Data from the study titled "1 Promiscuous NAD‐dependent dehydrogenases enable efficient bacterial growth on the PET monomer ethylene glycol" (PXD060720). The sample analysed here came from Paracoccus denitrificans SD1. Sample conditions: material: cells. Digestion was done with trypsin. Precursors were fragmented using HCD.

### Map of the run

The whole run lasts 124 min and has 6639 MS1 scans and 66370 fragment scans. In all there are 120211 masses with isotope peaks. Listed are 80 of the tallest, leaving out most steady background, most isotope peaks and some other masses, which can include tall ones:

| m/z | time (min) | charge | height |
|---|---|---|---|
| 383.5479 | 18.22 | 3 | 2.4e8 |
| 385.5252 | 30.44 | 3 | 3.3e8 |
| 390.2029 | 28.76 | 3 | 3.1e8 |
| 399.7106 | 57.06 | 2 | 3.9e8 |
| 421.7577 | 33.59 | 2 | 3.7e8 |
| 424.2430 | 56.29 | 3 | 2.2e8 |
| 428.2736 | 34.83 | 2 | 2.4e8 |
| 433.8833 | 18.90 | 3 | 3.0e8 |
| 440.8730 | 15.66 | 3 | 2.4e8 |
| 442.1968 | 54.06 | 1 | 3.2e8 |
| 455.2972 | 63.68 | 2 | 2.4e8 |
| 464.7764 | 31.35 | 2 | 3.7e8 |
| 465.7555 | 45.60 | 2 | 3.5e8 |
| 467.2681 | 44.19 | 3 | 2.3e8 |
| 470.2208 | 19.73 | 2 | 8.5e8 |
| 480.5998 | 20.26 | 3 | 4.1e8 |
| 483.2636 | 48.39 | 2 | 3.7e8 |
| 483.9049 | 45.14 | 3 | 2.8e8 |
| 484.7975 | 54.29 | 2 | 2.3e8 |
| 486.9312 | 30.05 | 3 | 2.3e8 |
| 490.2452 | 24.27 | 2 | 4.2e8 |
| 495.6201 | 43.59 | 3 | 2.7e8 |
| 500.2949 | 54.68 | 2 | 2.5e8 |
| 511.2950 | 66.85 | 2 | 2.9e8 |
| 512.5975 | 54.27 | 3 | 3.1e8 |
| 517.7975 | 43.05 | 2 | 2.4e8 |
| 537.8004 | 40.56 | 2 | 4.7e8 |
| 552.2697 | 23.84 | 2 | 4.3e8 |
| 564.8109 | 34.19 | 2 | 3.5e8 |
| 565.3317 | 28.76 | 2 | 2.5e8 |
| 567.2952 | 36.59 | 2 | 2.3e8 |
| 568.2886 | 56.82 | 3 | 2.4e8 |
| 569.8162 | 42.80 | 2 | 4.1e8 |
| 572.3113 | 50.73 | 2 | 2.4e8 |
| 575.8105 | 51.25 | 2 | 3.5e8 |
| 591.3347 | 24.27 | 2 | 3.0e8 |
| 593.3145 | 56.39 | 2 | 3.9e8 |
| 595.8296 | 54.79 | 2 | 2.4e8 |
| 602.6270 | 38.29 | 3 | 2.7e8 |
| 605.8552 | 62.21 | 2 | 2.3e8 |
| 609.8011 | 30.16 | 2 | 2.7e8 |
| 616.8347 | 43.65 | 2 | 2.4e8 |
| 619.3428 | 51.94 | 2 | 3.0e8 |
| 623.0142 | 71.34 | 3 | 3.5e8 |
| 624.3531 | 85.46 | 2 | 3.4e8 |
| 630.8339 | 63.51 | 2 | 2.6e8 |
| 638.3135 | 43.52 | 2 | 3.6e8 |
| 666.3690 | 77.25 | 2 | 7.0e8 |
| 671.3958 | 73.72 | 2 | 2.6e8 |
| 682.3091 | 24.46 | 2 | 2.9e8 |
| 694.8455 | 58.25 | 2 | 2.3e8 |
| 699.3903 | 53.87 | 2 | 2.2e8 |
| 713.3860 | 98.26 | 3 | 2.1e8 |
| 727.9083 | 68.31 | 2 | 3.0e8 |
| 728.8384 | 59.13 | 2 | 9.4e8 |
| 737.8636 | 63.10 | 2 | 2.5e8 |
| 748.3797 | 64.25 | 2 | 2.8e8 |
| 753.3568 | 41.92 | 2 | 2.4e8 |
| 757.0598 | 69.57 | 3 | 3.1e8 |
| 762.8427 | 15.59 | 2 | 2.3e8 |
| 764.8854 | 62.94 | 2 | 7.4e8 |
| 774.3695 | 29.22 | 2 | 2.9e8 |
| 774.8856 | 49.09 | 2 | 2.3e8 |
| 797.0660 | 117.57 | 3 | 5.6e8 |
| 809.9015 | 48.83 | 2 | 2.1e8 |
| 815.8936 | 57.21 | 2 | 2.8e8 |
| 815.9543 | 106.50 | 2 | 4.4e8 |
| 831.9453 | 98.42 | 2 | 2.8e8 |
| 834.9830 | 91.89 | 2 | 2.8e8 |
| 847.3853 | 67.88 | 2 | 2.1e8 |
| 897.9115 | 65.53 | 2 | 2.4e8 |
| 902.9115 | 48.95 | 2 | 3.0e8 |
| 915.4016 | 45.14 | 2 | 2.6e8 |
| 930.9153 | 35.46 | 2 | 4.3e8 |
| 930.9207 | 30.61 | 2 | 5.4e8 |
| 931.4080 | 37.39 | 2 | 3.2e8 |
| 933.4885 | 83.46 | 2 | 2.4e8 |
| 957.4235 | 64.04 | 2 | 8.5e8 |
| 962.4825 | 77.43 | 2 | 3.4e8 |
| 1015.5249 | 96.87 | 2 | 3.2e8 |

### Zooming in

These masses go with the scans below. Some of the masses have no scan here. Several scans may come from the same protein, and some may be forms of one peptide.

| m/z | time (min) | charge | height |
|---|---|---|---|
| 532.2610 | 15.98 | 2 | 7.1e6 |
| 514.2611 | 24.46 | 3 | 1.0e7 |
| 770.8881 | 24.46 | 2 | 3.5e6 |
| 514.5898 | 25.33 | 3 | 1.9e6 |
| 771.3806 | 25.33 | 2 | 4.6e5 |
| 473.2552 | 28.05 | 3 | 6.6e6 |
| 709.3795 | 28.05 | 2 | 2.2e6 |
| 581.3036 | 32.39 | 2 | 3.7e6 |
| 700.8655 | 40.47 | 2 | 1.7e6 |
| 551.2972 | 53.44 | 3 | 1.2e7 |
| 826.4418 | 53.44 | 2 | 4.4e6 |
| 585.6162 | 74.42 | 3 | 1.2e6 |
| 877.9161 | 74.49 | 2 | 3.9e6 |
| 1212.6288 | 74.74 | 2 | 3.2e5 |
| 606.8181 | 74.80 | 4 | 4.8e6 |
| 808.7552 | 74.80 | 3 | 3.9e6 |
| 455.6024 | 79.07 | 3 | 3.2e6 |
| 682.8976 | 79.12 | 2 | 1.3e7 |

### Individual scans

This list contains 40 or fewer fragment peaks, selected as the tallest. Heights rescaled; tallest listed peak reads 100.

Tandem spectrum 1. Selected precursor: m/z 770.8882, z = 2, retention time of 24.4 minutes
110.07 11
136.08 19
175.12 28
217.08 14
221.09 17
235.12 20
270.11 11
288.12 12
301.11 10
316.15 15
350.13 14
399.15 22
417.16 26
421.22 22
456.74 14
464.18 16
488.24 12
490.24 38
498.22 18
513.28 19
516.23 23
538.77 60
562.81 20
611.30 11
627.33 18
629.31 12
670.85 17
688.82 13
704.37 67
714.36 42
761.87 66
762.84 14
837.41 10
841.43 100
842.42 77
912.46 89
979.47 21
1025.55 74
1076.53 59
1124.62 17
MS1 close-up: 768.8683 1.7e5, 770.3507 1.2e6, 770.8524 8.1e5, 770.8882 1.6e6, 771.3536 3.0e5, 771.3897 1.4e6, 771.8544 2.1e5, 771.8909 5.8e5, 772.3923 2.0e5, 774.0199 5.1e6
Fragment matches: y1 = 175.12, y7 = 704.37, y8 = 841.43, y8++ = 421.22, y9 = 912.46, y9++ = 456.74, y10 = 1025.55, y10++ = 513.28, y11 = 1124.62, y11++ = 562.81, y12++ = 627.33, y13++ = 670.85, b3 = 288.12, b4 = 417.16, b5 = 516.23, b6 = 629.31, b8 = 837.41, b3-H2O = 270.11, b4-H2O = 399.15, b5-H2O = 498.22, b6-H2O = 611.30, a5 = 488.24, int SE = 217.08, int SEV = 316.15, imm(H) = 110.07
Call: EASEVLAHGNSISAR [99%]
From: HemY domain protein (Pden_1995, A1B3J3)
Apparently also in the isolation window: YGENPHQSAAFYR (2+), giving b2 = 221.09, b3 = 350.13, b4 = 464.18, y6 = 714.36, y7 = 842.42, y8 = 979.47, y9 = 1076.53

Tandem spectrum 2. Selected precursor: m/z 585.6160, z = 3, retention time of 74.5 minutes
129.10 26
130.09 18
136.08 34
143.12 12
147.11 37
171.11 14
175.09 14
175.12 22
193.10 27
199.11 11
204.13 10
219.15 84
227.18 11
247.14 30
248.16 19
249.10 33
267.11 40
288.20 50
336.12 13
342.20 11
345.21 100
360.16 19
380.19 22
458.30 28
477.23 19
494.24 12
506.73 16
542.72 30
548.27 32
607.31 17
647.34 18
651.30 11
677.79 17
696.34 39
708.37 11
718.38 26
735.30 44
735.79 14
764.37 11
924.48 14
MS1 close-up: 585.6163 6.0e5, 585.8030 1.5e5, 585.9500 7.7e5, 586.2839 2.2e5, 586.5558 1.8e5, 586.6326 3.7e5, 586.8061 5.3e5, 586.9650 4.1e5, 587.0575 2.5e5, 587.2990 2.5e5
Fragment matches: y1 = 147.11, y2 = 204.13, y5 = 477.23, y6 = 548.27, y7 = 647.34, y8 = 718.38, b3 = 336.12, y1-H2O = 129.10, y1-NH3 = 130.09, a2 = 193.10, imm(Y) = 136.08
Call: GYDALSEGMLAVASGEGK [90%]
From: HemY domain protein (Pden_1995, A1B3J3)

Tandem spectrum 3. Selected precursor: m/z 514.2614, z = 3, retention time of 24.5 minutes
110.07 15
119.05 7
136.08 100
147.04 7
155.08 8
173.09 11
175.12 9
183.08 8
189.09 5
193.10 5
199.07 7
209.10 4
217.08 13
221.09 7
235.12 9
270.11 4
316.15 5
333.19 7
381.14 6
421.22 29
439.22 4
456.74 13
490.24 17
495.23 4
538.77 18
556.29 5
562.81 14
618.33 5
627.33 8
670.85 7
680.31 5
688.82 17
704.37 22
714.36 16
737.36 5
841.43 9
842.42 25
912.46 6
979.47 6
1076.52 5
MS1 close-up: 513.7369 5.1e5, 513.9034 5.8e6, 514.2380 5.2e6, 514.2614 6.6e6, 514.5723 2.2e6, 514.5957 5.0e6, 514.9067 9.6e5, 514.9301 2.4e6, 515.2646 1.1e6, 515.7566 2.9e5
Same neutral mass as scan 1, in a different charge state and at about the same time. Shared peaks include that scan's y7, y8, y8++, y9, y9++, y11++, y12++ and y13++.
Fragment matches: y1 = 175.12, y3 = 333.19, y7 = 704.37, y8 = 841.43, y8++ = 421.22, y9 = 912.46, y9++ = 456.74, y11++ = 562.81, y12++ = 627.33, y13++ = 670.85, y12-H2O++ = 618.33, b2-H2O = 183.08, b3-H2O = 270.11, a2 = 173.09, int SEV = 316.15, imm(H) = 110.07
Call: EASEVLAHGNSISAR [99%]
From: HemY domain protein (Pden_1995, A1B3J3)
Apparently also in the isolation window: YGENPHQSAAFYR (3+), giving b2 = 221.09, y4 = 556.29, y6 = 714.36, y7 = 842.42, y8 = 979.47, y9 = 1076.52

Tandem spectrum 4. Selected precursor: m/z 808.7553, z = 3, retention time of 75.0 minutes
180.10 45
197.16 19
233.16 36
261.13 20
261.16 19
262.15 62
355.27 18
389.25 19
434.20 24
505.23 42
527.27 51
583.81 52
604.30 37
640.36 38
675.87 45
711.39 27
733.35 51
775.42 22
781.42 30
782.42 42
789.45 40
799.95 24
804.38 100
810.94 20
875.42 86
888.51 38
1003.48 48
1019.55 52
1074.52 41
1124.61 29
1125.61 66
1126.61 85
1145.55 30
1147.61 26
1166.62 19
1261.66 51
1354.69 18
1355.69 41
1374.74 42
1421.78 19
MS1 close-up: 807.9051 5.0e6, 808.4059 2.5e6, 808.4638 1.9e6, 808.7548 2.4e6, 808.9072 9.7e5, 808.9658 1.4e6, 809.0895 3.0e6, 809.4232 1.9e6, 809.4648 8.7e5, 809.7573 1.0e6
Fragment matches: y2 = 262.15, y4 = 434.20, y5 = 505.23, y6 = 604.30, y7 = 733.35, y8 = 804.38, y9 = 875.42, y10 = 1003.48, y11 = 1074.52, y12 = 1145.55, b2 = 261.16, b9++ = 527.27, b10 = 1166.62, b10++ = 583.81, b11++ = 640.36, b12++ = 675.87, b13 = 1421.78, b13++ = 711.39, b14++ = 775.42, b15++ = 810.94, y14-NH3 = 1354.69, a2 = 233.16
Call: FLDKPHVTDLLAAQAAEVAGDSR [99%]
From: HemY domain protein (Pden_1995, A1B3J3)

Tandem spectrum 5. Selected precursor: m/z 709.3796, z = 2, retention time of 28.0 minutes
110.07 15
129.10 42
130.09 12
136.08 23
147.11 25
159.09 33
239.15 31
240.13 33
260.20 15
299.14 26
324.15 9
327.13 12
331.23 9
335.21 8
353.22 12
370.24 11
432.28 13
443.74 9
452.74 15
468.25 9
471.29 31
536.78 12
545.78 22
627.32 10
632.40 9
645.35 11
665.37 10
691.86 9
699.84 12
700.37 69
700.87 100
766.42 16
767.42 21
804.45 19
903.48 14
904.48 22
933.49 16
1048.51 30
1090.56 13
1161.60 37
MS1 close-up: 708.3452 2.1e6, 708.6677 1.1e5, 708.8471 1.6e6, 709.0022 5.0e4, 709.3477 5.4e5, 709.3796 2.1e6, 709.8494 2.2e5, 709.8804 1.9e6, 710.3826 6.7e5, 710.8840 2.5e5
Fragment matches: y1 = 147.11, y2 = 260.20, y3 = 331.23, y4 = 432.28, y6 = 632.40, y8 = 804.45, y9 = 933.49, y10 = 1048.51, y11 = 1161.60, y12++ = 645.35, b3 = 370.24, y1-H2O = 129.10, y1-NH3 = 130.09, b2-H2O = 239.15, b2-NH3 = 240.13, b3-NH3 = 353.22, b4-NH3 = 468.25, b12-H2O++ = 627.32, precursor-H2O++ = 700.37, precursor-NH3++ = 700.87
Call: QKLDEGDTVTALK [99%]
From: HemY domain protein (Pden_1995, A1B3J3)
Apparently also in the isolation window: YYWHTGHPGGIK (2+), giving b2 = 327.13, y5 = 471.29, y7 = 665.37, y8 = 766.42, y9 = 903.48

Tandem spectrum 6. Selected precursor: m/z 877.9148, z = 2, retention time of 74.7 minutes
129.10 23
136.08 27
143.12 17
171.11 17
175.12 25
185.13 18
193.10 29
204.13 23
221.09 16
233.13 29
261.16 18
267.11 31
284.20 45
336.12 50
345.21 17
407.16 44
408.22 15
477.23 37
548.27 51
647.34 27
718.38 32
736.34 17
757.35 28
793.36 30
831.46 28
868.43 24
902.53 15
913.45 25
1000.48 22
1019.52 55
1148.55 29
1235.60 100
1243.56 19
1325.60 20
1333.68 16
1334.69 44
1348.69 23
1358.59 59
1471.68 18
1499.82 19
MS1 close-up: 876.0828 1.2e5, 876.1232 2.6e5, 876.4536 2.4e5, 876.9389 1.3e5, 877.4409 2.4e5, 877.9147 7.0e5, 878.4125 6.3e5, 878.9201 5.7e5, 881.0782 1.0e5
The same neutral mass as scan 2, at another charge and at about the same time. Recurring here: that scan's b3, y2, y5, y6, y7 and y8.
Fragment matches: y2 = 204.13, y5 = 477.23, y6 = 548.27, y7 = 647.34, y8 = 718.38, y9 = 831.46, y11 = 1019.52, y12 = 1148.55, y13 = 1235.60, y14 = 1348.69, b2 = 221.09, b3 = 336.12, b4 = 407.16, y1-H2O = 129.10, a2 = 193.10, int AV-CO = 143.12, int AV = 171.11, int AL = 185.13, int LAV = 284.20, imm(Y) = 136.08
Call: GYDALSEGMLAVASGEGK [99%]
From: HemY domain protein (Pden_1995, A1B3J3)

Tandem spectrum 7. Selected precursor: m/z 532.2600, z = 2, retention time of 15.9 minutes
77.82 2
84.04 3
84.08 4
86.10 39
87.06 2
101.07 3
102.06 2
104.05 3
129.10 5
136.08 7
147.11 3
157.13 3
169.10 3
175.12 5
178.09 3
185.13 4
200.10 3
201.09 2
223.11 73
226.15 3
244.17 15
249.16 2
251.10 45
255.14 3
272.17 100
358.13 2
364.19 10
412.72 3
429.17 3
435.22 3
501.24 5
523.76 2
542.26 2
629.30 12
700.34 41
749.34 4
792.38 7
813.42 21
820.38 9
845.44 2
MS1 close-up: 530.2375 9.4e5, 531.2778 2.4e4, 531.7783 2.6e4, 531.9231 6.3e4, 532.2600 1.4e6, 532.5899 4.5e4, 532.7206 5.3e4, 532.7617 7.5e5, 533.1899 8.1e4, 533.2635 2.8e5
Fragment matches: y1 = 175.12, y2 = 272.17, y4 = 501.24, y5 = 629.30, y6 = 700.34, y7 = 813.42, b2 = 251.10, b3 = 364.19, b4 = 435.22, y2-NH3 = 255.14, a2 = 223.11, int IA-CO = 157.13, int IA = 185.13, int AQ = 200.10, int QND = 358.13, int AQND = 429.17, imm(Q-NH3) = 84.04, imm(L/I) = 86.10, imm(N) = 87.06, imm(Q) = 101.07, imm(Y) = 136.08
Call: SYIAQNDPR [99%]
From: HemY domain protein (Pden_1995, A1B3J3)

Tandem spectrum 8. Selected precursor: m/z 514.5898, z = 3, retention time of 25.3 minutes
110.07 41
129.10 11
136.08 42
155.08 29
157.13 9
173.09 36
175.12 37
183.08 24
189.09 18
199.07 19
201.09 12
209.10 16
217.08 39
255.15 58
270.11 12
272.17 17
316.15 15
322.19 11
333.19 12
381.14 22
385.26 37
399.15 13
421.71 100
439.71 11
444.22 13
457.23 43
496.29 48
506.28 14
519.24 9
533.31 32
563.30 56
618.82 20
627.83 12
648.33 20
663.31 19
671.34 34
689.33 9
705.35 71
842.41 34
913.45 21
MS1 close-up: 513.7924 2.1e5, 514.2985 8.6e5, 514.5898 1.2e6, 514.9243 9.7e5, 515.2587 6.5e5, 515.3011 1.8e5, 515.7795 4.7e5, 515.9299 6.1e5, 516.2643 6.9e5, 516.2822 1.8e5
Compared with scan 3, the neutral mass is about 0.99 Da heavier. Shared peaks include scan 3's y1 and y3. Shifted by that mass, divided by the ion's charge: that scan's y7 to 705.35, y8 to 842.41, y8++ to 421.71, y9 to 913.45, y9++ to 457.23.
Fragment matches: y1 = 175.12, y3 = 333.19, y5 = 533.31, y6 = 648.33, y7 = 705.35, y8 = 842.41, y8++ = 421.71, y9 = 913.45, y9++ = 457.23, y11++ = 563.30, y12++ = 627.83, y13++ = 671.34, b2 = 201.09, y12-H2O++ = 618.82, b2-H2O = 183.08, b3-H2O = 270.11, b4-H2O = 399.15, a2 = 173.09, int SE-CO = 189.09, int SE-H2O = 199.07, int AH = 209.10, int SE = 217.08, int SEV = 316.15, int LAH = 322.19, imm(H) = 110.07
Call: EASEVLAHGN[Deamidated]SISAR [99%]
From: HemY domain protein (Pden_1995, A1B3J3)

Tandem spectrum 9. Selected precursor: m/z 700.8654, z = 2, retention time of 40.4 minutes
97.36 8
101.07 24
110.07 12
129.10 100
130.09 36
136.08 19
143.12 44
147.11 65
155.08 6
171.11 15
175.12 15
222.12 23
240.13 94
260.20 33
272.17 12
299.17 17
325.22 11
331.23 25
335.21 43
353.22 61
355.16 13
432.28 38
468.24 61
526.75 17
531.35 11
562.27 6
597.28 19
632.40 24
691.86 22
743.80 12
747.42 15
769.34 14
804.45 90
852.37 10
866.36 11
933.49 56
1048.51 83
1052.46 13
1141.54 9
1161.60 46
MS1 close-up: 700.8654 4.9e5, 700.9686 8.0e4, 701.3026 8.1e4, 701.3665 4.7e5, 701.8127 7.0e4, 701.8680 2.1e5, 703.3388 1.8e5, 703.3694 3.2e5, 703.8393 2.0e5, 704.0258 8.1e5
Compared with scan 5, this peptide measures about 17.03 Da lighter. The peaks in common include that scan's y2, y3, y4, y6, y8, y9, y10 and y11. Shifted by that mass: that scan's b3 to 353.22.
Fragment matches: y1 = 147.11, y2 = 260.20, y3 = 331.23, y4 = 432.28, y5 = 531.35, y6 = 632.40, y7 = 747.42, y8 = 804.45, y9 = 933.49, y10 = 1048.51, y11 = 1161.60, b2 = 240.13, b3 = 353.22, b4 = 468.24, b5 = 597.28, b7 = 769.34, b11 = 1141.54, y1-H2O = 129.10, y1-NH3 = 130.09, b2-H2O = 222.12, b3-H2O = 335.21, b8-H2O = 852.37, b10-H2O++ = 526.75, b11-H2O++ = 562.27, a3 = 325.22, precursor-H2O++ = 691.86, imm(Q) = 101.07
Call: [Gln->pyro-Glu]-QKLDEGDTVTALK [99%]
From: HemY domain protein (Pden_1995, A1B3J3)

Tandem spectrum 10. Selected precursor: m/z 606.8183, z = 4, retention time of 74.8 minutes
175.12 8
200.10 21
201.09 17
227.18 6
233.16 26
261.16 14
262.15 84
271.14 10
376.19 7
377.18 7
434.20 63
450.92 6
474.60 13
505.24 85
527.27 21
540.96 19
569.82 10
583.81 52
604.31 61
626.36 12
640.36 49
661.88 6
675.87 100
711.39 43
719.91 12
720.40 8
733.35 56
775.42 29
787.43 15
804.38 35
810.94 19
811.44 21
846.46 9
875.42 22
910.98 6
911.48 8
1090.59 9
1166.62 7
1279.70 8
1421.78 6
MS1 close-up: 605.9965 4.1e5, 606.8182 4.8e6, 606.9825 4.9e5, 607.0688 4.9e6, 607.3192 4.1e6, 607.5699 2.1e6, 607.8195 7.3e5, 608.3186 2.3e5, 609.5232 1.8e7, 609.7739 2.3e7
Same neutral mass as scan 4, at another charge and at about the same time. The peaks in common include that scan's b15++, y2, y4, y5, y6, y7, y8 and y9.
Fragment matches: y1 = 175.12, y2 = 262.15, y3 = 377.18, y4 = 434.20, y5 = 505.24, y6 = 604.31, y7 = 733.35, y8 = 804.38, y9 = 875.42, b2 = 261.16, b3 = 376.19, b9++ = 527.27, b10 = 1166.62, b10++ = 583.81, b11 = 1279.70, b11++ = 640.36, b12++ = 675.87, b12+++ = 450.92, b13 = 1421.78, b13++ = 711.39, b13+++ = 474.60, b14++ = 775.42, b15++ = 810.94, b15+++ = 540.96, b16++ = 846.46, b17++ = 910.98, a2 = 233.16, int AQ = 200.10, int AE = 201.09, int LL = 227.18, int AAQ = 271.14, b15++ isotope = 811.44, b17++ isotope = 911.48
Call: FLDKPHVTDLLAAQAAEVAGDSR [99%]
From: HemY domain protein (Pden_1995, A1B3J3)

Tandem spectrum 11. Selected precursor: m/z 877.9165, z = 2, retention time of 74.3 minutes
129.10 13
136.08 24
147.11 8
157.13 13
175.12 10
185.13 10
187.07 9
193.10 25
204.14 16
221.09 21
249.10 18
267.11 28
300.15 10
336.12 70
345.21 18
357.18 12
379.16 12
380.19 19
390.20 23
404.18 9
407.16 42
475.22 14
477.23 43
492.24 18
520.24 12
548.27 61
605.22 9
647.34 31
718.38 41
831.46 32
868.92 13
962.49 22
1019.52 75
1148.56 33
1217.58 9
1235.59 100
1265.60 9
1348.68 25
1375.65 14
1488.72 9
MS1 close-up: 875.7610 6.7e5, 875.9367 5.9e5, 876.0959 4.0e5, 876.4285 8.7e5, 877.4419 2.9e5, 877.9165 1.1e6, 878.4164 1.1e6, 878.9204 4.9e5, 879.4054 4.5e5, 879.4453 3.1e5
The same precursor as scan 6 and at about the same time. Recurring here: scan 6's y6, y7, y8, y9, y11, y12, y13 and y14.
Fragment matches: y1 = 147.11, y2 = 204.14, y4 = 390.20, y5 = 477.23, y6 = 548.27, y7 = 647.34, y8 = 718.38, y9 = 831.46, y10 = 962.49, y11 = 1019.52, y12 = 1148.56, y13 = 1235.59, y14 = 1348.68, b2 = 221.09, b3 = 336.12, b4 = 407.16, b5 = 520.24, y1-H2O = 129.10, y13-H2O = 1217.58, a2 = 193.10, a4 = 379.16, a5 = 492.24, precursor-H2O++ = 868.92, int AL-CO = 157.13, int AL = 185.13, int DA = 187.07, int DAL = 300.15, imm(Y) = 136.08
Call: GYDALSEGMLAVASGEGK [99%]
From: HemY domain protein (Pden_1995, A1B3J3)

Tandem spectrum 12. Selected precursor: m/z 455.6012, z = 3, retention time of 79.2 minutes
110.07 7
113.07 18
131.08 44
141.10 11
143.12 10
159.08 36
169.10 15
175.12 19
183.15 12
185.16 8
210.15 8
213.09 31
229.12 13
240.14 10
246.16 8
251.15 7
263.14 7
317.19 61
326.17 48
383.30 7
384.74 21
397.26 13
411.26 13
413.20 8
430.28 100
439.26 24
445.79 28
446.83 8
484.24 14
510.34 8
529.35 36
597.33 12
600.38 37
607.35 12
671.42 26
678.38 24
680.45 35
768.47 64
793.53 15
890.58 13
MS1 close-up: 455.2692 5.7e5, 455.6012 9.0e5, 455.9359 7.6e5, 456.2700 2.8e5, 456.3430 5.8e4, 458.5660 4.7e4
Fragment matches: y1 = 175.12, y2 = 246.16, y3 = 317.19, y4 = 430.28, y5 = 529.35, y6 = 600.38, y7 = 671.42, y8 = 768.47, y8++ = 384.74, b2 = 159.08, b5 = 484.24, b6 = 597.33, a2 = 131.08, int PA-CO = 141.10, int PA = 169.10, int PD = 213.09, int DL = 229.12, int PAA = 240.14, int PDL = 326.17, int SPDL = 413.20, int PDLI = 439.26
Call: ASPDLIPAAVLAAR [99%]
From: HemY domain protein (Pden_1995, A1B3J3)
Apparently also in the isolation window: GTLDSPLGLIHLK (3+), giving y3 = 397.26, y4 = 510.34, y6 = 680.45, y7 = 793.53, y8 = 890.58

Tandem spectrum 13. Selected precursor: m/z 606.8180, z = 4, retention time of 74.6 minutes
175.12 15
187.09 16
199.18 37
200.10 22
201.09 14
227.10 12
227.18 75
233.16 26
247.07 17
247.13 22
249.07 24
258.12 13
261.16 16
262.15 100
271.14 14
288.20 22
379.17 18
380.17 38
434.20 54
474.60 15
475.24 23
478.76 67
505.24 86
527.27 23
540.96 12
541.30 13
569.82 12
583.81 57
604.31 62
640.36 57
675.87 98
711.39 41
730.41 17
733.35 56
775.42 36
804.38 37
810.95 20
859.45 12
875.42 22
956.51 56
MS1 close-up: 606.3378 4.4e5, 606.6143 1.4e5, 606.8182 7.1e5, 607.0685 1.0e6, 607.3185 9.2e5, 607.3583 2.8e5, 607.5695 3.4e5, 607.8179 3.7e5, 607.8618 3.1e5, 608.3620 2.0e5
Same neutral mass as scan 4, at another charge and at about the same time. Recurring here: scan 4's b15++, y2, y4, y5, y6, y7, y8 and y9.
Fragment matches: y1 = 175.12, y2 = 262.15, y4 = 434.20, y5 = 505.24, y6 = 604.31, y7 = 733.35, y8 = 804.38, y9 = 875.42, b2 = 261.16, b9++ = 527.27, b10++ = 583.81, b11++ = 640.36, b12++ = 675.87, b13++ = 711.39, b13+++ = 474.60, b14++ = 775.42, b15++ = 810.95, b15+++ = 540.96, a2 = 233.16, int LL-CO = 199.18, int AQ = 200.10, int AE = 201.09, int LL = 227.18, int AAQ = 271.14, b15+++ isotope = 541.30
Call: FLDKPHVTDLLAAQAAEVAGDSR [99%]
From: HemY domain protein (Pden_1995, A1B3J3)

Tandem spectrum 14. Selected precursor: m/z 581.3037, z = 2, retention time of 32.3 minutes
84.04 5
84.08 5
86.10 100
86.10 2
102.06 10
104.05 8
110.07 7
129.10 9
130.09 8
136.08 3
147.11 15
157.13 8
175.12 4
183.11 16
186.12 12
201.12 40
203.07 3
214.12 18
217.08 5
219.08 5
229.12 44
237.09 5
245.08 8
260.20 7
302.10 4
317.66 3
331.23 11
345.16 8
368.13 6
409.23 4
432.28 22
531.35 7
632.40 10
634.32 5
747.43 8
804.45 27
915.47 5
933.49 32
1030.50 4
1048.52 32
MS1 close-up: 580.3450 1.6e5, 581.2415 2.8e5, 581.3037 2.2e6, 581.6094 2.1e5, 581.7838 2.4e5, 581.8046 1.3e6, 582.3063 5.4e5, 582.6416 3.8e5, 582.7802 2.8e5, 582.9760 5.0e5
Against scan 5, this peptide measures about 256.15 Da lighter. Recurring here: scan 5's y1, y2, y3, y4, y6, y8, y9 and y10.
Fragment matches: y1 = 147.11, y2 = 260.20, y3 = 331.23, y4 = 432.28, y5 = 531.35, y6 = 632.40, y7 = 747.43, y8 = 804.45, y9 = 933.49, y10 = 1048.52, b2 = 229.12, y1-H2O = 129.10, y1-NH3 = 130.09, y9-H2O = 915.47, y10-H2O = 1030.50, a2 = 201.12, int DT = 217.08, int DE = 245.08, int DEG = 302.10, imm(E-H2O) = 84.04, imm(K-NH3) = 84.08, imm(L/I) = 86.10, imm(E) = 102.06
Call: LDEGDTVTALK [99%]
From: HemY domain protein (Pden_1995, A1B3J3)

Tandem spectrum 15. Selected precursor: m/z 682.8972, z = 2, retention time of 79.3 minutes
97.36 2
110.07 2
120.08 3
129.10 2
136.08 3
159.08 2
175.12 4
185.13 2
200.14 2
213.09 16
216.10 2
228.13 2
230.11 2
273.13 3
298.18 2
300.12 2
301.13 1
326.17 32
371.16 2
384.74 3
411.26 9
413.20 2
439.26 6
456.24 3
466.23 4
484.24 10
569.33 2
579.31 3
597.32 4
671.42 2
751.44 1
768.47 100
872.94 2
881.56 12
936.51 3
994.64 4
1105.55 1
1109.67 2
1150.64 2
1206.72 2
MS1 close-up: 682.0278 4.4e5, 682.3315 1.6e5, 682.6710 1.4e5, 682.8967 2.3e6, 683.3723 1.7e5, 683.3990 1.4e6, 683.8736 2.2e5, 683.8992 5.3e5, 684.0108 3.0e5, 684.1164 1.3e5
Same neutral mass as scan 12, in a different charge state and at about the same time. Shared peaks include that scan's b2, b5, b6, y1, y7, y8 and y8++.
Fragment matches: y1 = 175.12, y7 = 671.42, y8 = 768.47, y8++ = 384.74, y9 = 881.56, y10 = 994.64, y11 = 1109.67, y12 = 1206.72, b2 = 159.08, b4 = 371.16, b5 = 484.24, b6 = 597.32, y8-NH3 = 751.44, b5-H2O = 466.23, b6-H2O = 579.31, a3 = 228.13, a5 = 456.24, a6 = 569.33, int LA = 185.13, int PD = 213.09, int SPD = 300.12, int PDL = 326.17, int SPDL = 413.20
Call: ASPDLIPAAVLAAR [99%]
From: HemY domain protein (Pden_1995, A1B3J3)

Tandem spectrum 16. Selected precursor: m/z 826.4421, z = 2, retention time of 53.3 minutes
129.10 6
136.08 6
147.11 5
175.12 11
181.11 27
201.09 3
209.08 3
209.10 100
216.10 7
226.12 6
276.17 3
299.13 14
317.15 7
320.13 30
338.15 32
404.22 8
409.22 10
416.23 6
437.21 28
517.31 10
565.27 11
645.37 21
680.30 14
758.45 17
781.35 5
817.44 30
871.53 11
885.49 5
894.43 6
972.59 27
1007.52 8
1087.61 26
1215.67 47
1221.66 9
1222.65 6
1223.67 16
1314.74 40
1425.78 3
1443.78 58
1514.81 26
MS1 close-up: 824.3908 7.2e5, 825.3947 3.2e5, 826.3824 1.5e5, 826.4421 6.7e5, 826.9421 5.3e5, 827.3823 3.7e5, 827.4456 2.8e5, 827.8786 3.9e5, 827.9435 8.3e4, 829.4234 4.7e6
Fragment matches: y1 = 175.12, y2 = 276.17, y3 = 404.22, y4 = 517.31, y5 = 645.37, y6 = 758.45, y7 = 871.53, y8 = 972.59, y9 = 1087.61, y10 = 1215.67, y11 = 1314.74, y12 = 1443.78, y13 = 1514.81, b2 = 209.10, b3 = 338.15, b4 = 437.21, b5 = 565.27, b6 = 680.30, b7 = 781.35, b8 = 894.43, b9 = 1007.52, y12-H2O = 1425.78, b3-H2O = 320.13, a2 = 181.11, a4 = 409.22, precursor-H2O++ = 817.44, int AE = 201.09
Call: HAEVQDTLLQLQTR [99%]
From: HemY domain protein (Pden_1995, A1B3J3)

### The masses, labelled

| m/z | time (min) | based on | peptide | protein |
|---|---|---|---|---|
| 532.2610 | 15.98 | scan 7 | SYIAQNDPR | HemY domain protein (A1B3J3) |
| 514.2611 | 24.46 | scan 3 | EASEVLAHGNSISAR | HemY domain protein (A1B3J3) |
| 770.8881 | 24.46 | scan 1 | EASEVLAHGNSISAR | HemY domain protein (A1B3J3) |
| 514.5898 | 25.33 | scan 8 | EASEVLAHGN[Deamidated]SISAR | HemY domain protein (A1B3J3) |
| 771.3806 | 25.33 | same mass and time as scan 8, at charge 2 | EASEVLAHGN[Deamidated]SISAR | HemY domain protein (A1B3J3) |
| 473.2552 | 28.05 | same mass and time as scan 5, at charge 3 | QKLDEGDTVTALK | HemY domain protein (A1B3J3) |
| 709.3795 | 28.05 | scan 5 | QKLDEGDTVTALK | HemY domain protein (A1B3J3) |
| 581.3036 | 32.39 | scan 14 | LDEGDTVTALK | HemY domain protein (A1B3J3) |
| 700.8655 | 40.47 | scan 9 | [Gln->pyro-Glu]-QKLDEGDTVTALK | HemY domain protein (A1B3J3) |
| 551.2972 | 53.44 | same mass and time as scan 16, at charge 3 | HAEVQDTLLQLQTR | HemY domain protein (A1B3J3) |
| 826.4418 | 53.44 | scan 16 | HAEVQDTLLQLQTR | HemY domain protein (A1B3J3) |
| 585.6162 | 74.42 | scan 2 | GYDALSEGMLAVASGEGK | HemY domain protein (A1B3J3) |
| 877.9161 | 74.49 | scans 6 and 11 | GYDALSEGMLAVASGEGK | HemY domain protein (A1B3J3) |
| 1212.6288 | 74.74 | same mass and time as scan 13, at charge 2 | FLDKPHVTDLLAAQAAEVAGDSR | HemY domain protein (A1B3J3) |
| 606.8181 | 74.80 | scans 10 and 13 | FLDKPHVTDLLAAQAAEVAGDSR | HemY domain protein (A1B3J3) |
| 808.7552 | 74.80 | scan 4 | FLDKPHVTDLLAAQAAEVAGDSR | HemY domain protein (A1B3J3) |
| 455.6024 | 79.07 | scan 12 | ASPDLIPAAVLAAR | HemY domain protein (A1B3J3) |
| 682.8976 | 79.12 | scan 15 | ASPDLIPAAVLAAR | HemY domain protein (A1B3J3) |

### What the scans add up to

- Scans 1, 2, 3, 4, 5, 6, 7, 8, 9, 10, 11, 12, 13, 14, 15 and 16: 8 peptides of HemY domain protein (Pden_1995, A1B3J3). These scans cover residues 111-128, 140-162, 188-200, 212-225, 261-275 and 284-306 of its 596 residues.